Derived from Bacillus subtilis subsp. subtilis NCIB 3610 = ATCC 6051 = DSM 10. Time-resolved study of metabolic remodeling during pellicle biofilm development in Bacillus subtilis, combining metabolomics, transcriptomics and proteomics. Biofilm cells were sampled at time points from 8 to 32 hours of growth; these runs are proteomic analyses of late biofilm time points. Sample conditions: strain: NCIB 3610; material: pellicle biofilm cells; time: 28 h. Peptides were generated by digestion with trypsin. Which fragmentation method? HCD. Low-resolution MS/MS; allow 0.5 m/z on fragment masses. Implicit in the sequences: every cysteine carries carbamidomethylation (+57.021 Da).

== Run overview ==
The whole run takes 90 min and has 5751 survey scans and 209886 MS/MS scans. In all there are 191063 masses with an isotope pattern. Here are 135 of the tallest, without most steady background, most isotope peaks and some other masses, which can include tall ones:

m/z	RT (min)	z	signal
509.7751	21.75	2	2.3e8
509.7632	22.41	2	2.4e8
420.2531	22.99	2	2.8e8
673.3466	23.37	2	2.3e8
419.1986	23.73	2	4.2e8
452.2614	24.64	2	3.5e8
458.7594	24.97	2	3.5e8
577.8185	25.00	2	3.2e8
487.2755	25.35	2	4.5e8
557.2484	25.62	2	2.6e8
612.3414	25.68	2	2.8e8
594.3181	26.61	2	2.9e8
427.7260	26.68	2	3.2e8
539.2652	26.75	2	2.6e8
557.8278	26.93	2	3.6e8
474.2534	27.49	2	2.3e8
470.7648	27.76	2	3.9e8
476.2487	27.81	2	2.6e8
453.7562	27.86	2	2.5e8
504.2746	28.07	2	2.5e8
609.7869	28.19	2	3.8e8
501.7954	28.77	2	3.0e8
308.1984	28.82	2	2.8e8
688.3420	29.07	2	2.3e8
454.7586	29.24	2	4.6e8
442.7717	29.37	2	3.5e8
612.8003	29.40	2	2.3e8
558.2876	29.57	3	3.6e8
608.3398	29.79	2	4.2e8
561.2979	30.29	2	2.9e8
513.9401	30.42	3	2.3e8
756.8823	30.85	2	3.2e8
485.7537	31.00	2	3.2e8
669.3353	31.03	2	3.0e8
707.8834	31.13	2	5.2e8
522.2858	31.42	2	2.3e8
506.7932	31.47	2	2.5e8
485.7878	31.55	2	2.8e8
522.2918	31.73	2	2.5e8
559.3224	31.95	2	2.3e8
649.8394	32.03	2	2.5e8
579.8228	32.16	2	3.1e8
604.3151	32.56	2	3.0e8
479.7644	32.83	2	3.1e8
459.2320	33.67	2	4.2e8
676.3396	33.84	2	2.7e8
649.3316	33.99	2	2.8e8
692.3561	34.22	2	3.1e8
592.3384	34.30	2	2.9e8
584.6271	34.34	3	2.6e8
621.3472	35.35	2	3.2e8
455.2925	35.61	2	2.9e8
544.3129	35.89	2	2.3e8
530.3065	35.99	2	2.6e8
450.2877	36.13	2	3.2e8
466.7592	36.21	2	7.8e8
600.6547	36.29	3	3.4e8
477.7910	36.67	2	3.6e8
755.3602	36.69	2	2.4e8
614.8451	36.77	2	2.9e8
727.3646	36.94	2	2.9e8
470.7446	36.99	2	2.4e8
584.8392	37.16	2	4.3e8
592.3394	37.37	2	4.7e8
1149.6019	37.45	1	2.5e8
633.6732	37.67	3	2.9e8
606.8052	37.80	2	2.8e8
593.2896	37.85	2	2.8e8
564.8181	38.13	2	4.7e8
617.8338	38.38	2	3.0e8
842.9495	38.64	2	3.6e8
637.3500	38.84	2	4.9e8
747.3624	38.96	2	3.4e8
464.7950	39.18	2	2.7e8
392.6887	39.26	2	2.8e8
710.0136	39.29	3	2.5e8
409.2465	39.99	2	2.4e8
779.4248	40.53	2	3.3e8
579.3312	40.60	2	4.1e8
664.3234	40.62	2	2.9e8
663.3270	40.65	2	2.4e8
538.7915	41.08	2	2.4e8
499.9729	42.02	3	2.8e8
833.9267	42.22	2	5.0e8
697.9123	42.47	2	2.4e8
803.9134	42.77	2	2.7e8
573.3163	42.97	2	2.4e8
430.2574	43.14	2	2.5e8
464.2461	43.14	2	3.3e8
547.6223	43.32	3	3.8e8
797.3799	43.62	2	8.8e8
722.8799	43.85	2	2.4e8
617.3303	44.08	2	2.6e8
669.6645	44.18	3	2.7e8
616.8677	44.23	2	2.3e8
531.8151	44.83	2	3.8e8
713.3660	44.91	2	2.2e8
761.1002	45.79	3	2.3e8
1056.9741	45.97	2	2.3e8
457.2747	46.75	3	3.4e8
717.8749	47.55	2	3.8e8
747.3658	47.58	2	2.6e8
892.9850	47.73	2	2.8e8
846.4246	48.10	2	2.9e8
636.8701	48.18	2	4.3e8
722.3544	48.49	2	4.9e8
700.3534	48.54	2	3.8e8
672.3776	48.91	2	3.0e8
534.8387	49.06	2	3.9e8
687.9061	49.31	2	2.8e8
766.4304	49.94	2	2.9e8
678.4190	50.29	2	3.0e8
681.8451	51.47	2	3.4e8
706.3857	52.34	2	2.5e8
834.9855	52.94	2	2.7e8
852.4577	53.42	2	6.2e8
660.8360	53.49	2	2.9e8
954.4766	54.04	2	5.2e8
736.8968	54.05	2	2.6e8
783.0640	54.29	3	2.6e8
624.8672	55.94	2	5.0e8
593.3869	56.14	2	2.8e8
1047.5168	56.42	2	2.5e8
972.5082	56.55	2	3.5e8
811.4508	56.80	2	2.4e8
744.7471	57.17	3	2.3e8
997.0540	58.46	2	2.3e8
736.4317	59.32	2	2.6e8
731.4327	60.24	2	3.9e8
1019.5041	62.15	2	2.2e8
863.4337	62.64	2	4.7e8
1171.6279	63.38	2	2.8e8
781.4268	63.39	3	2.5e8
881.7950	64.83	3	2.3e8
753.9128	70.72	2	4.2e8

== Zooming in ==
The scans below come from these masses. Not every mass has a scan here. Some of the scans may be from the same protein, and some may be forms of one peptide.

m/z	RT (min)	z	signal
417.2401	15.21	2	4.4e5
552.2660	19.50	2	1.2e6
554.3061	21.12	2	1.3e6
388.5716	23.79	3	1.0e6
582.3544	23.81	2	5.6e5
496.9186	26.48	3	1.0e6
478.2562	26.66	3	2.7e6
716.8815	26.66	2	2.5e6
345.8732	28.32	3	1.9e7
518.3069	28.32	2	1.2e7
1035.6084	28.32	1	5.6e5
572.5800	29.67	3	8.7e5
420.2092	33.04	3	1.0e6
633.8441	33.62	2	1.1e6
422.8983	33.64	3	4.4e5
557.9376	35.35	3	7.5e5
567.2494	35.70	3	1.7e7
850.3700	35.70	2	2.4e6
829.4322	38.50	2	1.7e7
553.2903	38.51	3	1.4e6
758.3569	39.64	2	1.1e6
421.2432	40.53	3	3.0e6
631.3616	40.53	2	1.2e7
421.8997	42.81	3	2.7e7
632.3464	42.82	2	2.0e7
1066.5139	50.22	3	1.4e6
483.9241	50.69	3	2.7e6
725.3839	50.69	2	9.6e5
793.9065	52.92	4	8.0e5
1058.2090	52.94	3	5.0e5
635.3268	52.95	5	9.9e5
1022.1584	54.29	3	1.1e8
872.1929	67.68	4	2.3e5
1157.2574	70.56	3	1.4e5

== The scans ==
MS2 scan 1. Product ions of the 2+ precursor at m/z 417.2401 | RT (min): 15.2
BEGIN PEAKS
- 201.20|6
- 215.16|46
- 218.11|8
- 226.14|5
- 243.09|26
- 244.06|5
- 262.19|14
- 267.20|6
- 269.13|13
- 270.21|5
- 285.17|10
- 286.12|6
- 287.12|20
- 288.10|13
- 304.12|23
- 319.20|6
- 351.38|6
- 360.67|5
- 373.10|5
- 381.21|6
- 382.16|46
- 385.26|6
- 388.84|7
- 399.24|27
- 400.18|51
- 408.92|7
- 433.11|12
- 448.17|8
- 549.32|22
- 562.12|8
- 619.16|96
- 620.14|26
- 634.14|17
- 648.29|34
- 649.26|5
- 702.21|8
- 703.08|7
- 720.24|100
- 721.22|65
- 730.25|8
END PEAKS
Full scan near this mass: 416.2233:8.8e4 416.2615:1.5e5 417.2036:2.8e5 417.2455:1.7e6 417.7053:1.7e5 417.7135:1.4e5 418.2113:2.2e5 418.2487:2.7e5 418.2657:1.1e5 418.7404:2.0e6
Assignments: nothing assigned
Top hit: no confident match

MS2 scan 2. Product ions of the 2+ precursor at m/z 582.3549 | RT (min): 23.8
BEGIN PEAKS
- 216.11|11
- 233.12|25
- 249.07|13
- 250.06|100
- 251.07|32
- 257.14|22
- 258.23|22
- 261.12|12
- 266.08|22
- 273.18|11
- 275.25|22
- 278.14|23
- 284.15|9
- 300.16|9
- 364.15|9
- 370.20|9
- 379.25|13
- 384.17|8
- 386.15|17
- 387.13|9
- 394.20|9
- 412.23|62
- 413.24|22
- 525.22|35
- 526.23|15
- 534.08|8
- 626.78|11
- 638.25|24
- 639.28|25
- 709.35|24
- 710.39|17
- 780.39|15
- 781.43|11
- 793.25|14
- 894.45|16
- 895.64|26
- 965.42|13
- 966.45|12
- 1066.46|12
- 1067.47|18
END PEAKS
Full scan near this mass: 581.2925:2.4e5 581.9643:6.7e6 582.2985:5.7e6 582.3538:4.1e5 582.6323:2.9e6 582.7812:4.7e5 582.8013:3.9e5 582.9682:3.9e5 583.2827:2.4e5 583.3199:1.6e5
Assignments: 639.28 (y6+), 284.15 (b3+), 412.23 (b4+), 525.22 (b5+), 266.08 (b3-H2O+), 394.20 (b4-H2O+), 384.17 (a4+), 526.23 (b5+ isotope)
Top hit: IGIQLAHAGRK
P(correct): 0.90

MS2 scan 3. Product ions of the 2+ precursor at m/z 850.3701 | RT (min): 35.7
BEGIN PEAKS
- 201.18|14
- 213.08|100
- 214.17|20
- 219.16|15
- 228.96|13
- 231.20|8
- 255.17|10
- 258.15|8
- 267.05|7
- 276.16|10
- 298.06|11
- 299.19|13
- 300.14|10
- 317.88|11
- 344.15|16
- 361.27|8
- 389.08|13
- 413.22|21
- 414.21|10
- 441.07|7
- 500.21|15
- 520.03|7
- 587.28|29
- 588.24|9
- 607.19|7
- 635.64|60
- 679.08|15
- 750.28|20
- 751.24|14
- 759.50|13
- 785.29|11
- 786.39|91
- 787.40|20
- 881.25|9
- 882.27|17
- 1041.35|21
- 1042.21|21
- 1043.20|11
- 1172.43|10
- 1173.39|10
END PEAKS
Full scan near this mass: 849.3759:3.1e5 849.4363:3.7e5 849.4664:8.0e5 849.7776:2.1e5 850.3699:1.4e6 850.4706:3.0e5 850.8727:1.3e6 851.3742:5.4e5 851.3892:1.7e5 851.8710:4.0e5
Assignments: 276.16 (y2+), 500.21 (y4+), 587.28 (y5+), 750.28 (y6+), 881.25 (y7+), 441.07 (y7++), 1041.35 (y8+), 1172.43 (y9+), 635.64 (y10++), 213.08 (b2+), 344.15 (b3+), 258.15 (y2-H2O+), 413.22 (y3+ or b4-H2O+), 588.24 (y5+ isotope)
Top hit: IVMSPMCMYSSHEK
P(correct): 0.99

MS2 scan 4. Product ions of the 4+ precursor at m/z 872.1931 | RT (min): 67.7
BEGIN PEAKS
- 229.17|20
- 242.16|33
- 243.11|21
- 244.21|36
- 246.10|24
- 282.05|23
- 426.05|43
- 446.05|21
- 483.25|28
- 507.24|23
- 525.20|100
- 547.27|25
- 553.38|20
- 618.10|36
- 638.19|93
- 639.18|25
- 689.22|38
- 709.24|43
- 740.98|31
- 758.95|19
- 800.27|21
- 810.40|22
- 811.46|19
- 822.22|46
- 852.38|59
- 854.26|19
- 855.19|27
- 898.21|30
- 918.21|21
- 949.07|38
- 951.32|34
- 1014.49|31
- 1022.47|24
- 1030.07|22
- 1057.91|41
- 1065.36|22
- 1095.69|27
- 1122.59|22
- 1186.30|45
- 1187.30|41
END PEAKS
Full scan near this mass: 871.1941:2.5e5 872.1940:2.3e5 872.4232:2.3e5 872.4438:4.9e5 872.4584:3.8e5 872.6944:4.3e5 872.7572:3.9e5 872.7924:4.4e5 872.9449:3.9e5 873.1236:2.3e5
Assignments: 553.38 (y4+), 810.40 (y7+), 1022.47 (y9+), 898.21 (y15++), 1014.49 (y17++), 1057.91 (y18++), 1186.30 (y21++), 1030.07 (y27+++), 282.05 (b3-H2O+)
Top hit: TTPVLM(+15.99)LDDIGAESMTSWVRDEVIGTVLQHR
P(correct): 0.80
Alternative assignments: TTPVLMLDDIGAESM(+15.99)TSWVRDEVIGTVLQHR, 0.10
These differ only in where the modification sits.

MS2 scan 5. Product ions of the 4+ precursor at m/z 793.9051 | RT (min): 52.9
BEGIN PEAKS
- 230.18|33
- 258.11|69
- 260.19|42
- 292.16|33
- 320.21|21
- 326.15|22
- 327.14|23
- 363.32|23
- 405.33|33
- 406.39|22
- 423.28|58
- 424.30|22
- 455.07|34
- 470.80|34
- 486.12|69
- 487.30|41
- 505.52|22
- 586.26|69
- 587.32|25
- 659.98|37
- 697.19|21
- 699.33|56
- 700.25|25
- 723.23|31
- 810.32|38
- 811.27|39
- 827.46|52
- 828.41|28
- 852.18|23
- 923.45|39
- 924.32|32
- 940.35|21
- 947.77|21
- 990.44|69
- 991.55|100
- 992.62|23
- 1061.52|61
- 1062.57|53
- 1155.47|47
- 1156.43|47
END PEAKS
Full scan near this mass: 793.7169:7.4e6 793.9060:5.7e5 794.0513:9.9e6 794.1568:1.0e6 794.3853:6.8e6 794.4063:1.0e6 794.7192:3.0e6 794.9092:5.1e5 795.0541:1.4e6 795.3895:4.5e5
Assignments: 723.23 (y6+), 810.32 (y7+), 923.45 (y8+), 1156.43 (y20++), 852.18 (y22+++), 991.55 (y26+++), 258.11 (b3+), 405.33 (b4+), 230.18 (a3+)
Top hit: EAGFDVIEIHAAHGYLIHEFLSPLSNHR
P(correct): 0.90

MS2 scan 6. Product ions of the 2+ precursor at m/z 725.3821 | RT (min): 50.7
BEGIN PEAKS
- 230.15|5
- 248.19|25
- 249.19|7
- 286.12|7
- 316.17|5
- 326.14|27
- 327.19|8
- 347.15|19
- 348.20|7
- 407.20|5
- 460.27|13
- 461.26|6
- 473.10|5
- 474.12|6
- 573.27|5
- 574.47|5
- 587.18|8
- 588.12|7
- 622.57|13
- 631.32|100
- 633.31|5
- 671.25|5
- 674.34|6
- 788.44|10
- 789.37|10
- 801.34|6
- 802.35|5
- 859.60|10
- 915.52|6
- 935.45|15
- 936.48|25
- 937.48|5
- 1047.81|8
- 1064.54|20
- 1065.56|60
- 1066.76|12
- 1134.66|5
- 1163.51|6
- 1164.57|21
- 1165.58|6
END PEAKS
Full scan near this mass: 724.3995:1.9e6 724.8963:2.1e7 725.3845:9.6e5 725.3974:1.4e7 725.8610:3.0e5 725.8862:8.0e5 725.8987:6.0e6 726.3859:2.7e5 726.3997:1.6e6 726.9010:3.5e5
Assignments: 407.20 (y3+), 859.60 (y7+), 1134.66 (y9+), 633.31 (y10++), 316.17 (b3+), 573.27 (b5-H2O+)
Top hit: LAMFQHVTDFLK
P(correct): 0.90

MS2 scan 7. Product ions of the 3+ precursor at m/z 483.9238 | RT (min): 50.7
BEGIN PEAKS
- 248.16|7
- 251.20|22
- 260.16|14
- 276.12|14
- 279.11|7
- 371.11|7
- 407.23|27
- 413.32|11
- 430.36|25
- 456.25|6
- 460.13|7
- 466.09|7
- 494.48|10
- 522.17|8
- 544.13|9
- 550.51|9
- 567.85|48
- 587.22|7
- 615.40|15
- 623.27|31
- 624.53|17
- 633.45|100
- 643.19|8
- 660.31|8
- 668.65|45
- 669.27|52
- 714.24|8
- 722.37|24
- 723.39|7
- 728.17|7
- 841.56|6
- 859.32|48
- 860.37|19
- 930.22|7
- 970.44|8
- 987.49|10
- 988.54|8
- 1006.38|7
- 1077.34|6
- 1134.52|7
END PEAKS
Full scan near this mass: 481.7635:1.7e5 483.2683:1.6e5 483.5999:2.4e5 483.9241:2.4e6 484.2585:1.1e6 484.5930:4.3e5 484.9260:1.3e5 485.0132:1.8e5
Same neutral mass as scan 6, in a different charge state and at about the same time. Shared peaks include that scan's y3+, y7+, y9+ and y10++.
Assignments: 260.16 (y2+), 407.23 (y3+), 623.27 (y5+), 722.37 (y6+), 859.32 (y7+), 430.36 (y7++), 987.49 (y8+), 494.48 (y8++), 1134.52 (y9+), 567.85 (y9++), 633.45 (y10++), 669.27 (y11++), 728.17 (b6+), 970.44 (y8-NH3+), 624.53 (y10-H2O++), 643.19 (b11-H2O++), 660.31 (y11-NH3++ or y11-H2O++), 723.39 (y6+ isotope), 860.37 (y7+ isotope), 988.54 (y8+ isotope)
Top hit: LAMFQHVTDFLK
P(correct): 0.99

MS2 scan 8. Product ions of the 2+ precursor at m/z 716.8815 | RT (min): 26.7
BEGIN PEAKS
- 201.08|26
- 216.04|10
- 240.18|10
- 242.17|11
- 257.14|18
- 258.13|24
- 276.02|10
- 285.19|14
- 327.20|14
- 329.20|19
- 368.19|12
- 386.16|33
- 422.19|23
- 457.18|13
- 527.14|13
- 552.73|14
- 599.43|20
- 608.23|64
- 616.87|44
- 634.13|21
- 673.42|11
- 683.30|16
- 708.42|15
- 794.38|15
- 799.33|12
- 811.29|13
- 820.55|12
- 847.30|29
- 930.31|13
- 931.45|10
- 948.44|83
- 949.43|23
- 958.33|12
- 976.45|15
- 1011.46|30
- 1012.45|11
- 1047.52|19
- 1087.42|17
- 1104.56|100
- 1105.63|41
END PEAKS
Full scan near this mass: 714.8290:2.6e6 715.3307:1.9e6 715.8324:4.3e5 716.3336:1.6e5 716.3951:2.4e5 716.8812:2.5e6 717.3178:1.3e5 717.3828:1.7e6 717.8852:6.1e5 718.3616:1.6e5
Assignments: 422.19 (y3+), 634.13 (y5+), 847.30 (y7+), 948.44 (y8+), 1047.52 (y9+), 1104.56 (y10+), 552.73 (y10++), 616.87 (y11++), 673.42 (y12++), 201.08 (b2+), 329.20 (b3+), 386.16 (b4+), 799.33 (b8+), 1011.46 (b10+), 257.14 (y2-H2O+), 258.13 (y2-NH3+), 368.19 (b4-H2O+), 457.18 (a5+), 949.43 (y8+ isotope), 1012.45 (b10+ isotope), 1105.63 (y10+ isotope)
Top hit: SLQGVTGRPDFQK
P(correct): 0.99

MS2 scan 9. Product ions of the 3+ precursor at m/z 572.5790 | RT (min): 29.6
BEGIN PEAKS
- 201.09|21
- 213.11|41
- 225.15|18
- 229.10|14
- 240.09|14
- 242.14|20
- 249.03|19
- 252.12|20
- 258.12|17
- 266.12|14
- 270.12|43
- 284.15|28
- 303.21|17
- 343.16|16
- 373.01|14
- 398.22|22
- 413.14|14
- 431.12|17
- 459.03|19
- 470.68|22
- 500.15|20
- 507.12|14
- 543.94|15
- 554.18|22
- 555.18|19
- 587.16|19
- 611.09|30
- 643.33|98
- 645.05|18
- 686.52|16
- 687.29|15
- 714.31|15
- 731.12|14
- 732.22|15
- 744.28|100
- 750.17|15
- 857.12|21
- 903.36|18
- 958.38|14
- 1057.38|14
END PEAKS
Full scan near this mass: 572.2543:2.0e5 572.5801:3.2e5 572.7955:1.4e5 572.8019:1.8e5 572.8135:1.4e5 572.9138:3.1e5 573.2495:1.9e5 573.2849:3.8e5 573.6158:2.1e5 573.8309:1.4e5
Against scan 3, the neutral mass is about 15.99 Da heavier. Recurring here: that scan's b2+, y4+, y5+ and y6+. Shifted by that mass, divided by the ion's charge: scan 3's y8+ to 1057.38, y10++ to 643.33.
Assignments: 413.14 (y3+), 500.15 (y4+), 587.16 (y5+), 750.17 (y6+), 1057.38 (y8+), 643.33 (y10++), 686.52 (y11++), 213.11 (b2+), 431.12 (b4+), 258.12 (y2-H2O+), 732.22 (y6-H2O+)
Top hit: IVMSPMCM(+15.99)YSSHEK
P(correct): 0.75
Alternative assignments: IVMSPM(+15.99)CMYSSHEK, 0.25
These differ only in where the modification sits.

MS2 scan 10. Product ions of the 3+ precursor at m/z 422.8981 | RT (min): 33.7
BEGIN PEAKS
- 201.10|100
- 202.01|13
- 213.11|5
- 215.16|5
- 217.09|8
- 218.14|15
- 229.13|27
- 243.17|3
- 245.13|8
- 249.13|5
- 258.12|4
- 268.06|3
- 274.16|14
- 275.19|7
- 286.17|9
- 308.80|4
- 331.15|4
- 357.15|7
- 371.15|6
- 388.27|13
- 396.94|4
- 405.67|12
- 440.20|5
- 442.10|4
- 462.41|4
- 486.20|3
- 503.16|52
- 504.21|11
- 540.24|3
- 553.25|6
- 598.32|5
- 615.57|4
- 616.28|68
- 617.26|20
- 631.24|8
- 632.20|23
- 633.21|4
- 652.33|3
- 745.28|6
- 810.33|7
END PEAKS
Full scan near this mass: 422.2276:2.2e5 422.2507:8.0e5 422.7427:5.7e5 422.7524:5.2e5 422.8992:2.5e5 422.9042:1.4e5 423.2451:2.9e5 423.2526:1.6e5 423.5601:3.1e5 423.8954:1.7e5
Assignments: 440.20 (y3+), 553.25 (y4+), 652.33 (y5+), 218.14 (y5+++), 810.33 (y7+), 405.67 (y7++), 462.41 (y8++), 245.13 (b2+), 229.13 (b4++), 217.09 (a2+), 503.16 (y9-H2O++ or y9-NH3++)
Top hit: DEVIGTVLQHR
P(correct): 0.99

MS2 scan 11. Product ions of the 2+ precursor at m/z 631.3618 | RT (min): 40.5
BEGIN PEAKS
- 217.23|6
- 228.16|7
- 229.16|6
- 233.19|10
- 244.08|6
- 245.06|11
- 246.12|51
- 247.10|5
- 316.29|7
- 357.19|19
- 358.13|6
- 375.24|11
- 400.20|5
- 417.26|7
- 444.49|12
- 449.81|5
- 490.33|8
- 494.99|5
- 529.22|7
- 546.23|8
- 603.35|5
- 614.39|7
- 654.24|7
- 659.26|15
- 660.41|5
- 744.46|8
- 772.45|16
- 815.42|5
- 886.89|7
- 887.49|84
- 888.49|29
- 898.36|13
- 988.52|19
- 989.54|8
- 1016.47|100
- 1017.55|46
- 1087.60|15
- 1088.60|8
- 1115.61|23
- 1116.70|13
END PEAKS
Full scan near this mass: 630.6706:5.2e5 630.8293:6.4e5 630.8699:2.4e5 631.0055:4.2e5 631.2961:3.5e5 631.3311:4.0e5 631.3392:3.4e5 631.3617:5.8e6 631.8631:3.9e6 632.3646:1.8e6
Assignments: 246.12 (y2+), 375.24 (y3+), 490.33 (y4+), 603.35 (y5+), 417.26 (b3+), 546.23 (b4+), 659.26 (b5+), 772.45 (b6+), 887.49 (b7+), 444.49 (b7++), 1016.47 (b8+), 1115.61 (b9+), 228.16 (y2-H2O+), 357.19 (y3-H2O+), 244.08 (b2-NH3+), 400.20 (b3-NH3+), 529.22 (b4-NH3+), 233.19 (a2+), 744.46 (a6+), 988.52 (a8+), 1087.60 (a9+), 660.41 (b5+ isotope), 888.49 (b7+ isotope), 1017.55 (b8+ isotope), 1116.70 (b9+ isotope)
Top hit: FLREIIDEVK
P(correct): 0.99

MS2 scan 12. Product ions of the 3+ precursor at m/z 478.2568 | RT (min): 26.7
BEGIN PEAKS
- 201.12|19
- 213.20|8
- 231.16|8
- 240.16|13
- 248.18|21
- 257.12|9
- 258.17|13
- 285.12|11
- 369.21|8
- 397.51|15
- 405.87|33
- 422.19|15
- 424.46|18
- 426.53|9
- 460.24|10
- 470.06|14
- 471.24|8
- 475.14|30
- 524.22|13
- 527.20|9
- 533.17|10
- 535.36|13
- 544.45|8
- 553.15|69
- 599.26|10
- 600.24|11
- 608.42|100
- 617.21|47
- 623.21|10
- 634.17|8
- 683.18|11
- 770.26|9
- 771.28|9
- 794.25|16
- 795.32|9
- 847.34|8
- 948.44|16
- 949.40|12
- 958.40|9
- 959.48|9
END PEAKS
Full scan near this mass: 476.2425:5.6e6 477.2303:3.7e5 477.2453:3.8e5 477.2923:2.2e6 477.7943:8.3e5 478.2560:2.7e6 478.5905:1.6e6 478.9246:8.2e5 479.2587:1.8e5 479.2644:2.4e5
The same neutral mass as scan 8, in a different charge state and at about the same time. Shared peaks include that scan's b2+, y3+, y5+, y7+, y8+, y10++ and y11++.
Assignments: 422.19 (y3+), 634.17 (y5+), 847.34 (y7+), 424.46 (y7++), 948.44 (y8+), 475.14 (y8++), 524.22 (y9++), 553.15 (y10++), 617.21 (y11++), 201.12 (b2+), 257.12 (y2-H2O+), 258.17 (y2-NH3+ or y6-H2O+++), 369.21 (b4-NH3+ or y10+++), 949.40 (y8+ isotope)
Top hit: SLQGVTGRPDFQK
P(correct): 0.99

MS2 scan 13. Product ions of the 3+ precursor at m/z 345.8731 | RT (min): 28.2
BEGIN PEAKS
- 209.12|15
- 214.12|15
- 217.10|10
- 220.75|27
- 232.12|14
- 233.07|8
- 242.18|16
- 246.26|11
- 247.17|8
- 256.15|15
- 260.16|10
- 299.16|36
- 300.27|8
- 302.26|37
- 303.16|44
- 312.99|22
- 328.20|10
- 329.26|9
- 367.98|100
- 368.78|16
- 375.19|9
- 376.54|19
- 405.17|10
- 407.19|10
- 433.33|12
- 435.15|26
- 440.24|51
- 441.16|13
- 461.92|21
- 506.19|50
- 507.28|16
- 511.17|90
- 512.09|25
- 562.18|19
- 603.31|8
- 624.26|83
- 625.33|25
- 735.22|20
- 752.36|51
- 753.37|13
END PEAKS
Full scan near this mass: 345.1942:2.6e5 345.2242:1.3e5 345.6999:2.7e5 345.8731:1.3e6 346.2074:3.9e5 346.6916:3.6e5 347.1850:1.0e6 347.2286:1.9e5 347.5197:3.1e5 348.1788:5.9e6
Assignments: 232.12 (y2+), 303.16 (y3+), 440.24 (y4+), 220.75 (y4++), 511.17 (y5+), 624.26 (y6+), 312.99 (y6++), 752.36 (y7+), 433.33 (y8++), 461.92 (y9++), 299.16 (b6++), 214.12 (y2-H2O+), 256.15 (a3+ or y5++), 441.16 (y4+ isotope), 512.09 (y5+ isotope), 625.33 (y6+ isotope), 753.37 (y7+ isotope)
Top hit: IGIQLAHAGR
P(correct): 0.99

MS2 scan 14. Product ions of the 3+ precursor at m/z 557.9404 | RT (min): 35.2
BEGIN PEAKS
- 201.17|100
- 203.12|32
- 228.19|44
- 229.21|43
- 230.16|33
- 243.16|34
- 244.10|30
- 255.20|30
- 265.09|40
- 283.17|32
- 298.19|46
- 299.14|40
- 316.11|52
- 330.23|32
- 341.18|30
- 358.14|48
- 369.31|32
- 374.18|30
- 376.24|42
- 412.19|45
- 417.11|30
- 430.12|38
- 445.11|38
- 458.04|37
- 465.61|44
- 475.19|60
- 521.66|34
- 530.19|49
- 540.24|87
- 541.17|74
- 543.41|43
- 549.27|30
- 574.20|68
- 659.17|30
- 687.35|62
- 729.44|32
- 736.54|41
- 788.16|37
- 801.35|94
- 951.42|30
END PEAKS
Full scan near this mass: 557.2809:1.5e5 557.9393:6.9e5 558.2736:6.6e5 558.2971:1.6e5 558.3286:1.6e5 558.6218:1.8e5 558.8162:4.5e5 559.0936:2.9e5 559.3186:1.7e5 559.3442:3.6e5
Assignments: 659.17 (y5+), 951.42 (y7+), 736.54 (y11++), 201.17 (b2+), 316.11 (b3+)
Top hit: SIDIEYYECPVKR
P(correct): 0.90

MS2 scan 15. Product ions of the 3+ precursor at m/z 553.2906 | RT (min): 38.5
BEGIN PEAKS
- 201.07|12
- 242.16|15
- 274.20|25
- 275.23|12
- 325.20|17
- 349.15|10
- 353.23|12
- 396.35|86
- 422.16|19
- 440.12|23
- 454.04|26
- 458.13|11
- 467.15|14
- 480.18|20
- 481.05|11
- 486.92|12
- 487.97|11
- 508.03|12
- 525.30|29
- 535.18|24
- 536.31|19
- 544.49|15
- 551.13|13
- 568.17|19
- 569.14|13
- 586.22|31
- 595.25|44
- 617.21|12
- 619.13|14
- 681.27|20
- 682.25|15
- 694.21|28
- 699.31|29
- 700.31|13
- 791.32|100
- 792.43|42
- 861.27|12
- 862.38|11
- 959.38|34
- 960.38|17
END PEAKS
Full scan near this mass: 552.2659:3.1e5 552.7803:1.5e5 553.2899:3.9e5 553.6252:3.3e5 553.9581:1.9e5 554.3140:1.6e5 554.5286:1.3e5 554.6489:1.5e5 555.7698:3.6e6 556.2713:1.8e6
Assignments: 467.15 (y3+), 595.25 (y4+), 694.21 (y5+), 791.32 (y6+), 396.35 (y6++), 959.38 (y8+), 480.18 (y8++), 242.16 (b2+), 586.22 (b5+), 699.31 (b6+), 440.12 (b4-NH3+), 568.17 (b5-H2O+), 681.27 (b6-H2O+), 700.31 (b6+ isotope), 792.43 (y6+ isotope), 960.38 (y8+ isotope)
Top hit: QLNTEIPAPVQYER
P(correct): 0.99

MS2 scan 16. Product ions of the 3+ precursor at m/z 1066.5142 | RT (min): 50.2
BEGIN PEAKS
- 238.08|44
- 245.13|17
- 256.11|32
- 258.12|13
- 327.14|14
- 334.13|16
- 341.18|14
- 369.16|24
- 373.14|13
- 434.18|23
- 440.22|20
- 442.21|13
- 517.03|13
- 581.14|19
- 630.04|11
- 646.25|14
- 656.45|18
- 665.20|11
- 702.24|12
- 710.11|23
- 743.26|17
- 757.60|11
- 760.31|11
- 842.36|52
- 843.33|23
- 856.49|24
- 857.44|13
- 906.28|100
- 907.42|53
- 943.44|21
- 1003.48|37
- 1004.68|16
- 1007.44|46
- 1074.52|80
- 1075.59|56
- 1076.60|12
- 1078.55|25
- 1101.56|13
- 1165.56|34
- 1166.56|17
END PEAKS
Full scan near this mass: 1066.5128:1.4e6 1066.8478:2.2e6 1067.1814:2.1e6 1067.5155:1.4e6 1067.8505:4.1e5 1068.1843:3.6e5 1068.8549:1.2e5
Assignments: 434.18 (y4+), 581.14 (y5+), 710.11 (y6+), 906.28 (y8+), 1007.44 (y9+), 1078.55 (y10+), 1165.56 (y11+), 442.21 (b4+), 743.26 (b7+), 856.49 (b8+), 1003.48 (b9+), 1074.52 (b10+), 630.04 (b12++), 665.20 (b13++), 757.60 (b15++), 258.12 (y2-H2O+), 857.44 (b8+ isotope), 907.42 (y8+ isotope), 1075.59 (b10+ isotope), 1166.56 (y11+ isotope)
Top hit: KAELEGDIFAPSAIAFDEQSATPVEM(+15.99)SAEK
P(correct): 0.99

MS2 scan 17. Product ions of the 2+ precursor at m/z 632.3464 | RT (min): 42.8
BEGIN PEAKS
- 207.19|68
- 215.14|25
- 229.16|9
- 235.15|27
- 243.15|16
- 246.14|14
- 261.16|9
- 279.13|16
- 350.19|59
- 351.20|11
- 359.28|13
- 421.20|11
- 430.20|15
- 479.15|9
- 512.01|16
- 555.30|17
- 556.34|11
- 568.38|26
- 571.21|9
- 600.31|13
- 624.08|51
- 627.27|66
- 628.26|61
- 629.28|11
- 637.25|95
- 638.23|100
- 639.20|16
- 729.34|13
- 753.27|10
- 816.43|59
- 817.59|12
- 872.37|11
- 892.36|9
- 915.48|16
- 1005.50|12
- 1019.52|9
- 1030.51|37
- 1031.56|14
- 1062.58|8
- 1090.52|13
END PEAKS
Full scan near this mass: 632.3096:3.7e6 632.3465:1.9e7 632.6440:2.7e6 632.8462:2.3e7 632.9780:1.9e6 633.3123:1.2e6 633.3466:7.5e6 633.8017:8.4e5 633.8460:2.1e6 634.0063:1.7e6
Assignments: 246.14 (y2+), 637.25 (y5+), 243.15 (b2+), 627.27 (b5+), 215.14 (a2+), 624.08 (precursor-NH3++)
Top hit: ELLRDPFFAR
P(correct): 0.90

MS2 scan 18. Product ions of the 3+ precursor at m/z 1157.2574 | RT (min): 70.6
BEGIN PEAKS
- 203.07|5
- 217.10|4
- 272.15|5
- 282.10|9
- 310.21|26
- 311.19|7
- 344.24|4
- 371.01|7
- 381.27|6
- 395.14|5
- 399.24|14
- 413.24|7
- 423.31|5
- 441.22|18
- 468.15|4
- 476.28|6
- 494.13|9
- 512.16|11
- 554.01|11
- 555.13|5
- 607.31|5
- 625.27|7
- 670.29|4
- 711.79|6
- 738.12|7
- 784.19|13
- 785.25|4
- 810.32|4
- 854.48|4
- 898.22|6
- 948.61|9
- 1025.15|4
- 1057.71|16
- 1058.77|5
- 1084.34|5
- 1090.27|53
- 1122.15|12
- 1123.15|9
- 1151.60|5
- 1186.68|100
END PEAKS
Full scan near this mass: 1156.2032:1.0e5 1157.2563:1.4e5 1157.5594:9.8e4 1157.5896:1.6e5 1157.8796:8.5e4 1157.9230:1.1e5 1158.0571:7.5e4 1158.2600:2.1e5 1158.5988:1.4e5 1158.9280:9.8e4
Assignments: 810.32 (y7+), 711.79 (y12++), 898.22 (y15++), 948.61 (y16++), 1122.15 (y19++), 1090.27 (y29+++), 203.07 (b2+), 399.24 (b4+), 512.16 (b5+), 423.31 (y3-NH3+), 282.10 (b3-H2O+), 381.27 (b4-H2O+), 625.27 (b6-H2O+), 272.15 (a3+), 494.13 (b5-H2O+ or b9++), 1057.71 (y18++ or y28+++)
Top hit: TTPVLMLDDIGAESMTSWVRDEVIGTVLQHR
P(correct): 0.90

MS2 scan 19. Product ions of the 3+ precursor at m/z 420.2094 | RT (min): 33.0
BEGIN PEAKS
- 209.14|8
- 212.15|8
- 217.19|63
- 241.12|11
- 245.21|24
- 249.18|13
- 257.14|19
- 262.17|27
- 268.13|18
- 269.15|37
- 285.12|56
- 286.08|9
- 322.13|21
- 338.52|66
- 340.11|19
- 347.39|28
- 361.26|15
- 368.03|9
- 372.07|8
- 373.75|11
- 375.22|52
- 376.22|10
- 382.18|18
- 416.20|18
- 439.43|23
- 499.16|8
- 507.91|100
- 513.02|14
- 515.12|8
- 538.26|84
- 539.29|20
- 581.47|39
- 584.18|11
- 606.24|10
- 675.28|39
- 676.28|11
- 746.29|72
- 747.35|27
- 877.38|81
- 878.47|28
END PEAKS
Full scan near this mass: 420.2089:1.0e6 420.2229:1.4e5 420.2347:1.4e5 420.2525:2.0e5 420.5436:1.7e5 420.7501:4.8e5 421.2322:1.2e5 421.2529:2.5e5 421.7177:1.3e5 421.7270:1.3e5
Assignments: 262.17 (y2+), 375.22 (y3+), 538.26 (y4+), 675.28 (y5+), 338.52 (y5++), 746.29 (y6+), 373.75 (y6++), 877.38 (y7+), 439.43 (y7++), 507.91 (y8++), 581.47 (y9++), 382.18 (b3+), 257.14 (b4++), 584.18 (b5+), 361.26 (b6++), 241.12 (b6+++), 217.19 (a2+), 376.22 (y3+ isotope), 539.29 (y4+ isotope), 676.28 (y5+ isotope), 747.35 (y6+ isotope), 878.47 (y7+ isotope)
Top hit: PFHMAHYISR
P(correct): 0.99

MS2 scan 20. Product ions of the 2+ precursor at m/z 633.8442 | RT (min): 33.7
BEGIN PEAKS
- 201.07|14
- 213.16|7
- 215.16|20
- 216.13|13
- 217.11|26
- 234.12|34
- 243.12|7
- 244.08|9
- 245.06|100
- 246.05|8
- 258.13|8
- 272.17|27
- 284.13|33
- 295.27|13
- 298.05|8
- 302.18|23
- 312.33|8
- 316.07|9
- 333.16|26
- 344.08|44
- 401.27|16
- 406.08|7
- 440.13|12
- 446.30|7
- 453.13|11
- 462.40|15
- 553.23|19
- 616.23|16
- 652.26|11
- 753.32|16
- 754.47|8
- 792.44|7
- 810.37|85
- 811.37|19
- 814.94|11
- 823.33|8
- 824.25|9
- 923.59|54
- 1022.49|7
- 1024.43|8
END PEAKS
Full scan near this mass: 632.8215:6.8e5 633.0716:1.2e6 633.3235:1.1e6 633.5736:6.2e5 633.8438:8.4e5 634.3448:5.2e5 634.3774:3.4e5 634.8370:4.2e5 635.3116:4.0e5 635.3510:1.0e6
Same neutral mass as scan 10, at another charge and at about the same time. Shared peaks include scan 10's b2+, y3+, y4+, y5+, y7+ and y8++.
Assignments: 440.13 (y3+), 553.23 (y4+), 652.26 (y5+), 753.32 (y6+), 810.37 (y7+), 923.59 (y8+), 462.40 (y8++), 1022.49 (y9+), 245.06 (b2+), 344.08 (b3+), 792.44 (y7-H2O+), 217.11 (a2+), 316.07 (a3+), 754.47 (y6+ isotope), 811.37 (y7+ isotope)
Top hit: DEVIGTVLQHR
P(correct): 0.99

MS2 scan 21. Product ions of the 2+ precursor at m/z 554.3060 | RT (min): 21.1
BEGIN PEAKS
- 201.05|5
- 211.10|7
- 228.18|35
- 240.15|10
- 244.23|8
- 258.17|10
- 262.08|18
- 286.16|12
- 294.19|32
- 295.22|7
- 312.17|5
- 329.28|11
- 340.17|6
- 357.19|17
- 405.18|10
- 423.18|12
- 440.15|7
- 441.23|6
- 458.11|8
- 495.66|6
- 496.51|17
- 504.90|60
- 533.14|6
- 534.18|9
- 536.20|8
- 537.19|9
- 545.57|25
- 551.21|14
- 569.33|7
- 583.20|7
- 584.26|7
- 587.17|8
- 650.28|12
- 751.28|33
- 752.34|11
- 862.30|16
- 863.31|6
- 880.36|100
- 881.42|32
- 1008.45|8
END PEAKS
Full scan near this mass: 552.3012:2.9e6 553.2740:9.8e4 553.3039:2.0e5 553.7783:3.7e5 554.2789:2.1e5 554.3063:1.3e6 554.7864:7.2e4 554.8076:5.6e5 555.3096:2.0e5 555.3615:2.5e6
Assignments: 294.19 (y2+), 423.18 (y3+), 551.21 (y4+), 650.28 (y5+), 751.28 (y6+), 880.36 (y7+), 1008.45 (y8+), 504.90 (y8++), 228.18 (b2+), 357.19 (b3+), 458.11 (b4+), 405.18 (y3-H2O+), 533.14 (y4-H2O+), 534.18 (y4-NH3+), 862.30 (y7-H2O+), 495.66 (y8-H2O++), 211.10 (b2-NH3+), 340.17 (b3-NH3+), 440.15 (b4-H2O+), 329.28 (a3+), 545.57 (precursor-H2O++), 752.34 (y6+ isotope), 881.42 (y7+ isotope)
Top hit: VKETVQEFK
P(correct): 0.99

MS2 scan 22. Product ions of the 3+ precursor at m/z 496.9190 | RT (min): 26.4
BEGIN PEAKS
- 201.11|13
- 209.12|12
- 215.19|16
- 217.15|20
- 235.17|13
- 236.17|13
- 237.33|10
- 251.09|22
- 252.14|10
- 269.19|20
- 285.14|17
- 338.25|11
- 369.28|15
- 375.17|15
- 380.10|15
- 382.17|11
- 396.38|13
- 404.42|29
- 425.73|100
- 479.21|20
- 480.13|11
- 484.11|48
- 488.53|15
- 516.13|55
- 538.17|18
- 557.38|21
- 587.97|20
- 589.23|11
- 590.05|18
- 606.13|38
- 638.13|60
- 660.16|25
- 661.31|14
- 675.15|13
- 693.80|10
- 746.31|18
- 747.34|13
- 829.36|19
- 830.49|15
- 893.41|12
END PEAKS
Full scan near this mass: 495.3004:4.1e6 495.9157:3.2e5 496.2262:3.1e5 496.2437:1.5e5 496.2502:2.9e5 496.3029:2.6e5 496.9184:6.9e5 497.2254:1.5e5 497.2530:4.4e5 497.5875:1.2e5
Against scan 19, this peptide measures about 230.13 Da heavier. Shared peaks include scan 19's y3+, y4+, y5+ and y6+.
Assignments: 375.17 (y3+), 538.17 (y4+), 675.15 (y5+), 746.31 (y6+), 893.41 (y7+), 516.13 (y8++), 589.23 (y9++), 638.13 (y10++), 425.73 (y10+++), 215.19 (b2+), 338.25 (y5++ or y8-H2O+++)
Top hit: LTPFHM(+15.99)AHYISR
P(correct): 0.99

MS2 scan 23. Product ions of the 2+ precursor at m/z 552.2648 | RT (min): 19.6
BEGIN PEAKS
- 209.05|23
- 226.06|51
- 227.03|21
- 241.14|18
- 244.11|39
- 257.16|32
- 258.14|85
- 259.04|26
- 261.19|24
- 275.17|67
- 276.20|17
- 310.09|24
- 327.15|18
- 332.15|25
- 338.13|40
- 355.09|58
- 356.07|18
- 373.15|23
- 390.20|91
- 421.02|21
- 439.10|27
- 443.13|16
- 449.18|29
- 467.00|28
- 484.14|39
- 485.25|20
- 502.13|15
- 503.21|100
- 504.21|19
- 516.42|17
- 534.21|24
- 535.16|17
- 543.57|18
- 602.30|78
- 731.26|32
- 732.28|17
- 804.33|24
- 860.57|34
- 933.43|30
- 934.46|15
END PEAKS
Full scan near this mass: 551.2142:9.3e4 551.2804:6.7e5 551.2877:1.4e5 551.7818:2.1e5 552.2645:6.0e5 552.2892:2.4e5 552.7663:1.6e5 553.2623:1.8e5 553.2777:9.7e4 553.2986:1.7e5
Assignments: 275.17 (y2+), 390.20 (y3+), 503.21 (y4+), 602.30 (y5+), 731.26 (y6+), 860.57 (y7+), 244.11 (b2+), 373.15 (b3+), 502.13 (b4+), 257.16 (y2-H2O+), 258.14 (y2-NH3+), 226.06 (b2-H2O+), 355.09 (b3-H2O+), 484.14 (b4-H2O+), 543.57 (precursor-H2O++), 504.21 (y4+ isotope), 732.28 (y6+ isotope)
Top hit: ENEEVIDQK
P(correct): 0.99

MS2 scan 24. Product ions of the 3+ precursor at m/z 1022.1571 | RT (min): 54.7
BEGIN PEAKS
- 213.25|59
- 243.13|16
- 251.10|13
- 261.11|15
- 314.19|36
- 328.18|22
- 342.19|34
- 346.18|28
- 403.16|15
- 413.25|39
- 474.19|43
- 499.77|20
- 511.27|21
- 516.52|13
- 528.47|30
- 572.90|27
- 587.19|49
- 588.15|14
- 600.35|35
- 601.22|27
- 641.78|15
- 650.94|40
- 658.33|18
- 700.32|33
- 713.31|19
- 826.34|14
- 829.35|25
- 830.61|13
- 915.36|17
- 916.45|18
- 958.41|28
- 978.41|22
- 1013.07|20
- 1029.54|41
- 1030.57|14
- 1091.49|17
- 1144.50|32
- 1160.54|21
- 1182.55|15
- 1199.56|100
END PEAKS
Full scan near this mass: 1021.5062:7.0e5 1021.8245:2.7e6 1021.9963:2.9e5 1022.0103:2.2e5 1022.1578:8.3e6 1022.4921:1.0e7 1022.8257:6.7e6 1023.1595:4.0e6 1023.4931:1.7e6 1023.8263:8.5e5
Assignments: 346.18 (y3+), 474.19 (y4+), 587.19 (y5+), 700.32 (y6+), 829.35 (y7+), 958.41 (y8+), 1029.54 (y9+), 1160.54 (y10+), 713.31 (b6+), 915.36 (b8+), 1144.50 (b11+), 572.90 (b11++), 650.94 (b13++), 328.18 (y3-H2O+), 826.34 (b7-H2O+), 588.15 (y5+ isotope), 1030.57 (y9+ isotope)
Top hit: IREQADMATGAVGMITDGSMAEEILQNGR
P(correct): 0.90

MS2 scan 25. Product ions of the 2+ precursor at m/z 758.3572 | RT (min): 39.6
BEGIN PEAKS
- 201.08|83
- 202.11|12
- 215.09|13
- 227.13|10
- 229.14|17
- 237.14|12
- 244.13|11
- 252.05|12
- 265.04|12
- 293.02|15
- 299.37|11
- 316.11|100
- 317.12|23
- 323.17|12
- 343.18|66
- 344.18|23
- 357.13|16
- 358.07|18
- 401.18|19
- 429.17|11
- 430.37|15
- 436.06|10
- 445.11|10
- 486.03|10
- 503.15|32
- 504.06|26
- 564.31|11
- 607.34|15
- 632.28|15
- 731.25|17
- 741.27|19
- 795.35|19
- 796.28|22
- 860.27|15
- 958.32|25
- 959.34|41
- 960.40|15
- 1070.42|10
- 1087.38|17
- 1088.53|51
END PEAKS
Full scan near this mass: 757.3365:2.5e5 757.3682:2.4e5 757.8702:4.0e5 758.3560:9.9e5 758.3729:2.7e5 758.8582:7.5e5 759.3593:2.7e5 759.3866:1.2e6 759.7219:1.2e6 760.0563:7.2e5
Compared with scan 14, the neutral mass is about 156.10 Da lighter. The peaks in common include that scan's b2+ and b3+. Moved by the same mass: that scan's y5+ to 503.15 (y4+ here), y7+ to 795.35 (y6+ here).
Assignments: 343.18 (y3+), 503.15 (y4+), 632.28 (y5+), 795.35 (y6+), 958.32 (y7+), 1087.38 (y8+), 201.08 (b2+), 316.11 (b3+), 429.17 (b4+), 229.14 (y2-NH3+), 1070.42 (y8-NH3+), 401.18 (a4+)
Top hit: SIDIEYYECPVK
P(correct): 0.99

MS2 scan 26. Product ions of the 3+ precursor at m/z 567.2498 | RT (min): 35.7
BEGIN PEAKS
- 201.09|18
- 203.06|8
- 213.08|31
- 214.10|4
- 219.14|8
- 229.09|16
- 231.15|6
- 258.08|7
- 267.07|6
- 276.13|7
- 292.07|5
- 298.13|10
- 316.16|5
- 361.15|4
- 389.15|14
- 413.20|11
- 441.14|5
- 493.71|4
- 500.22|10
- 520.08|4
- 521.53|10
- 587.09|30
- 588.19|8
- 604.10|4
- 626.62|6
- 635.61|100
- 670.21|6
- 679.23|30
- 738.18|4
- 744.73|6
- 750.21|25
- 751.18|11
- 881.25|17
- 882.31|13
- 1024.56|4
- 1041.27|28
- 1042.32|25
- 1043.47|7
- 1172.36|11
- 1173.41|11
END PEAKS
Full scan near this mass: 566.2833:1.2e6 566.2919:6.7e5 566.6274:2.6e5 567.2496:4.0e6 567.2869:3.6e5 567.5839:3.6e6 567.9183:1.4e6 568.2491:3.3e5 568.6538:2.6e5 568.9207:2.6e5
The same neutral mass as scan 3, in a different charge state and at about the same time. Recurring here: scan 3's y4+, y5+, y6+, y7+, y7++, y8+, y9+ and y10++.
Assignments: 276.13 (y2+), 413.20 (y3+), 500.22 (y4+), 587.09 (y5+), 750.21 (y6+), 881.25 (y7+), 441.14 (y7++), 1041.27 (y8+), 521.53 (y8++), 1172.36 (y9+), 635.61 (y10++), 679.23 (y11++), 744.73 (y12++), 213.08 (b2+), 258.08 (y2-H2O+), 316.16 (a3+), 588.19 (y5+ isotope), 751.18 (y6+ isotope)
Top hit: IVMSPMCMYSSHEK
P(correct): 0.99

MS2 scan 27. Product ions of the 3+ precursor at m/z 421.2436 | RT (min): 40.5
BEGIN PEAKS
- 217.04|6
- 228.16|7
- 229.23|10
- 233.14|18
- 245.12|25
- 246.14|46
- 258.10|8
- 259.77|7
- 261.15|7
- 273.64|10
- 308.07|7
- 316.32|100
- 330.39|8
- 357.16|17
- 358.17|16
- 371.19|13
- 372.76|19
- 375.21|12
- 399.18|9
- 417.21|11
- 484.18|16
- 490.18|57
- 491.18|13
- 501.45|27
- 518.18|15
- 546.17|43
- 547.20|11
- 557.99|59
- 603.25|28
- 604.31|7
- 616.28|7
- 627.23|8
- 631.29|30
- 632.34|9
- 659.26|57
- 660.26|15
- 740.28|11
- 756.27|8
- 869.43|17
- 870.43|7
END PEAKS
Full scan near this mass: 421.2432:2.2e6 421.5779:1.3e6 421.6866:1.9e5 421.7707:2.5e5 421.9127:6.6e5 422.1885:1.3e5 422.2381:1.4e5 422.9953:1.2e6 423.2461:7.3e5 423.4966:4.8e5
The same neutral mass as scan 11, at another charge and at about the same time. Shared peaks include scan 11's b3+, b4+, b5+, y2+, y3+, y4+ and y5+.
Assignments: 246.14 (y2+), 375.21 (y3+), 490.18 (y4+), 603.25 (y5+), 501.45 (y8++), 557.99 (y9++), 261.15 (b2+), 417.21 (b3+), 546.17 (b4+), 273.64 (b4++), 659.26 (b5+), 330.39 (b5++), 228.16 (y2-H2O+), 357.16 (y3-H2O+), 399.18 (b3-H2O+), 869.43 (b7-H2O+), 233.14 (a2+), 491.18 (y4+ isotope), 547.20 (b4+ isotope), 604.31 (y5+ isotope), 660.26 (b5+ isotope)
Top hit: FLREIIDEVK
P(correct): 0.99

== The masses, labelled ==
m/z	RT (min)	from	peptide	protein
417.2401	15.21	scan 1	unassigned	-
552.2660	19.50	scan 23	ENEEVIDQK	dnaI
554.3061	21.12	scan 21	VKETVQEFK	namA
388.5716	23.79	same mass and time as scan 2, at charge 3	IGIQLAHAGRK	namA
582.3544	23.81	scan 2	IGIQLAHAGRK	namA
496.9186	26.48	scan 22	LTPFHM(+15.99)AHYISR	namA
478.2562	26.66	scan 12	SLQGVTGRPDFQK	dnaI
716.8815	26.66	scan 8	SLQGVTGRPDFQK	dnaI
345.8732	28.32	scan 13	IGIQLAHAGR	namA
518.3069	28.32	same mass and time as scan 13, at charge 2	IGIQLAHAGR	namA
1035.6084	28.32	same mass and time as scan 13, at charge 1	IGIQLAHAGR	namA
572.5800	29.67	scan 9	IVMSPMCM(+15.99)YSSHEK (site uncertain)	namA
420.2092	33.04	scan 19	PFHMAHYISR	namA
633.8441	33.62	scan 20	DEVIGTVLQHR	dnaI
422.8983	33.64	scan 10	DEVIGTVLQHR	dnaI
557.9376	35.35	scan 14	SIDIEYYECPVKR	dnaI
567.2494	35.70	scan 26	IVMSPMCMYSSHEK	namA
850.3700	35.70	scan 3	IVMSPMCMYSSHEK	namA
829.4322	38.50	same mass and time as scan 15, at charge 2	QLNTEIPAPVQYER	namA
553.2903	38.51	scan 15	QLNTEIPAPVQYER	namA
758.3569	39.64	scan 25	SIDIEYYECPVK	dnaI
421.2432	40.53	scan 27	FLREIIDEVK	namA
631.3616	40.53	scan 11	FLREIIDEVK	namA
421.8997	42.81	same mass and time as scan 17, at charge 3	ELLRDPFFAR	namA
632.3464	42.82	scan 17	ELLRDPFFAR	namA
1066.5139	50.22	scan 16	KAELEGDIFAPSAIAFDEQSATPVEM(+15.99)SAEK	namA
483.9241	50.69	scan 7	LAMFQHVTDFLK	dnaI
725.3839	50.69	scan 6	LAMFQHVTDFLK	dnaI
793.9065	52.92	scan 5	EAGFDVIEIHAAHGYLIHEFLSPLSNHR	namA
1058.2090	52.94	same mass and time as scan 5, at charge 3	EAGFDVIEIHAAHGYLIHEFLSPLSNHR	namA
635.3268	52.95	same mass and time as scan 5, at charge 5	EAGFDVIEIHAAHGYLIHEFLSPLSNHR	namA
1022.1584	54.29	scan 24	IREQADMATGAVGMITDGSMAEEILQNGR	namA
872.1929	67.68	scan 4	TTPVLM(+15.99)LDDIGAESMTSWVRDEVIGTVLQHR (site uncertain)	dnaI
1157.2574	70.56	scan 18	TTPVLMLDDIGAESMTSWVRDEVIGTVLQHR	dnaI

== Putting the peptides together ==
- Scans 2, 3, 5, 9, 11, 13, 15, 16, 17, 19, 21, 22, 24, 26 and 27: 12 peptides of NADPH dehydrogenase (namA, P54550). These scans cover residues 20-33, 37-48, 99-147, 155-182, 196-205, 272-300, 309-318 and 323-336 of its 338 residues.
- Scans 4, 6, 7, 8, 10, 12, 14, 18, 20, 23 and 25: 7 peptides of Replicative helicase loader DnaI (dnaI, P06567). These scans cover residues 7-19, 40-48, 93-105, 142-153 and 222-252 of its 311 residues.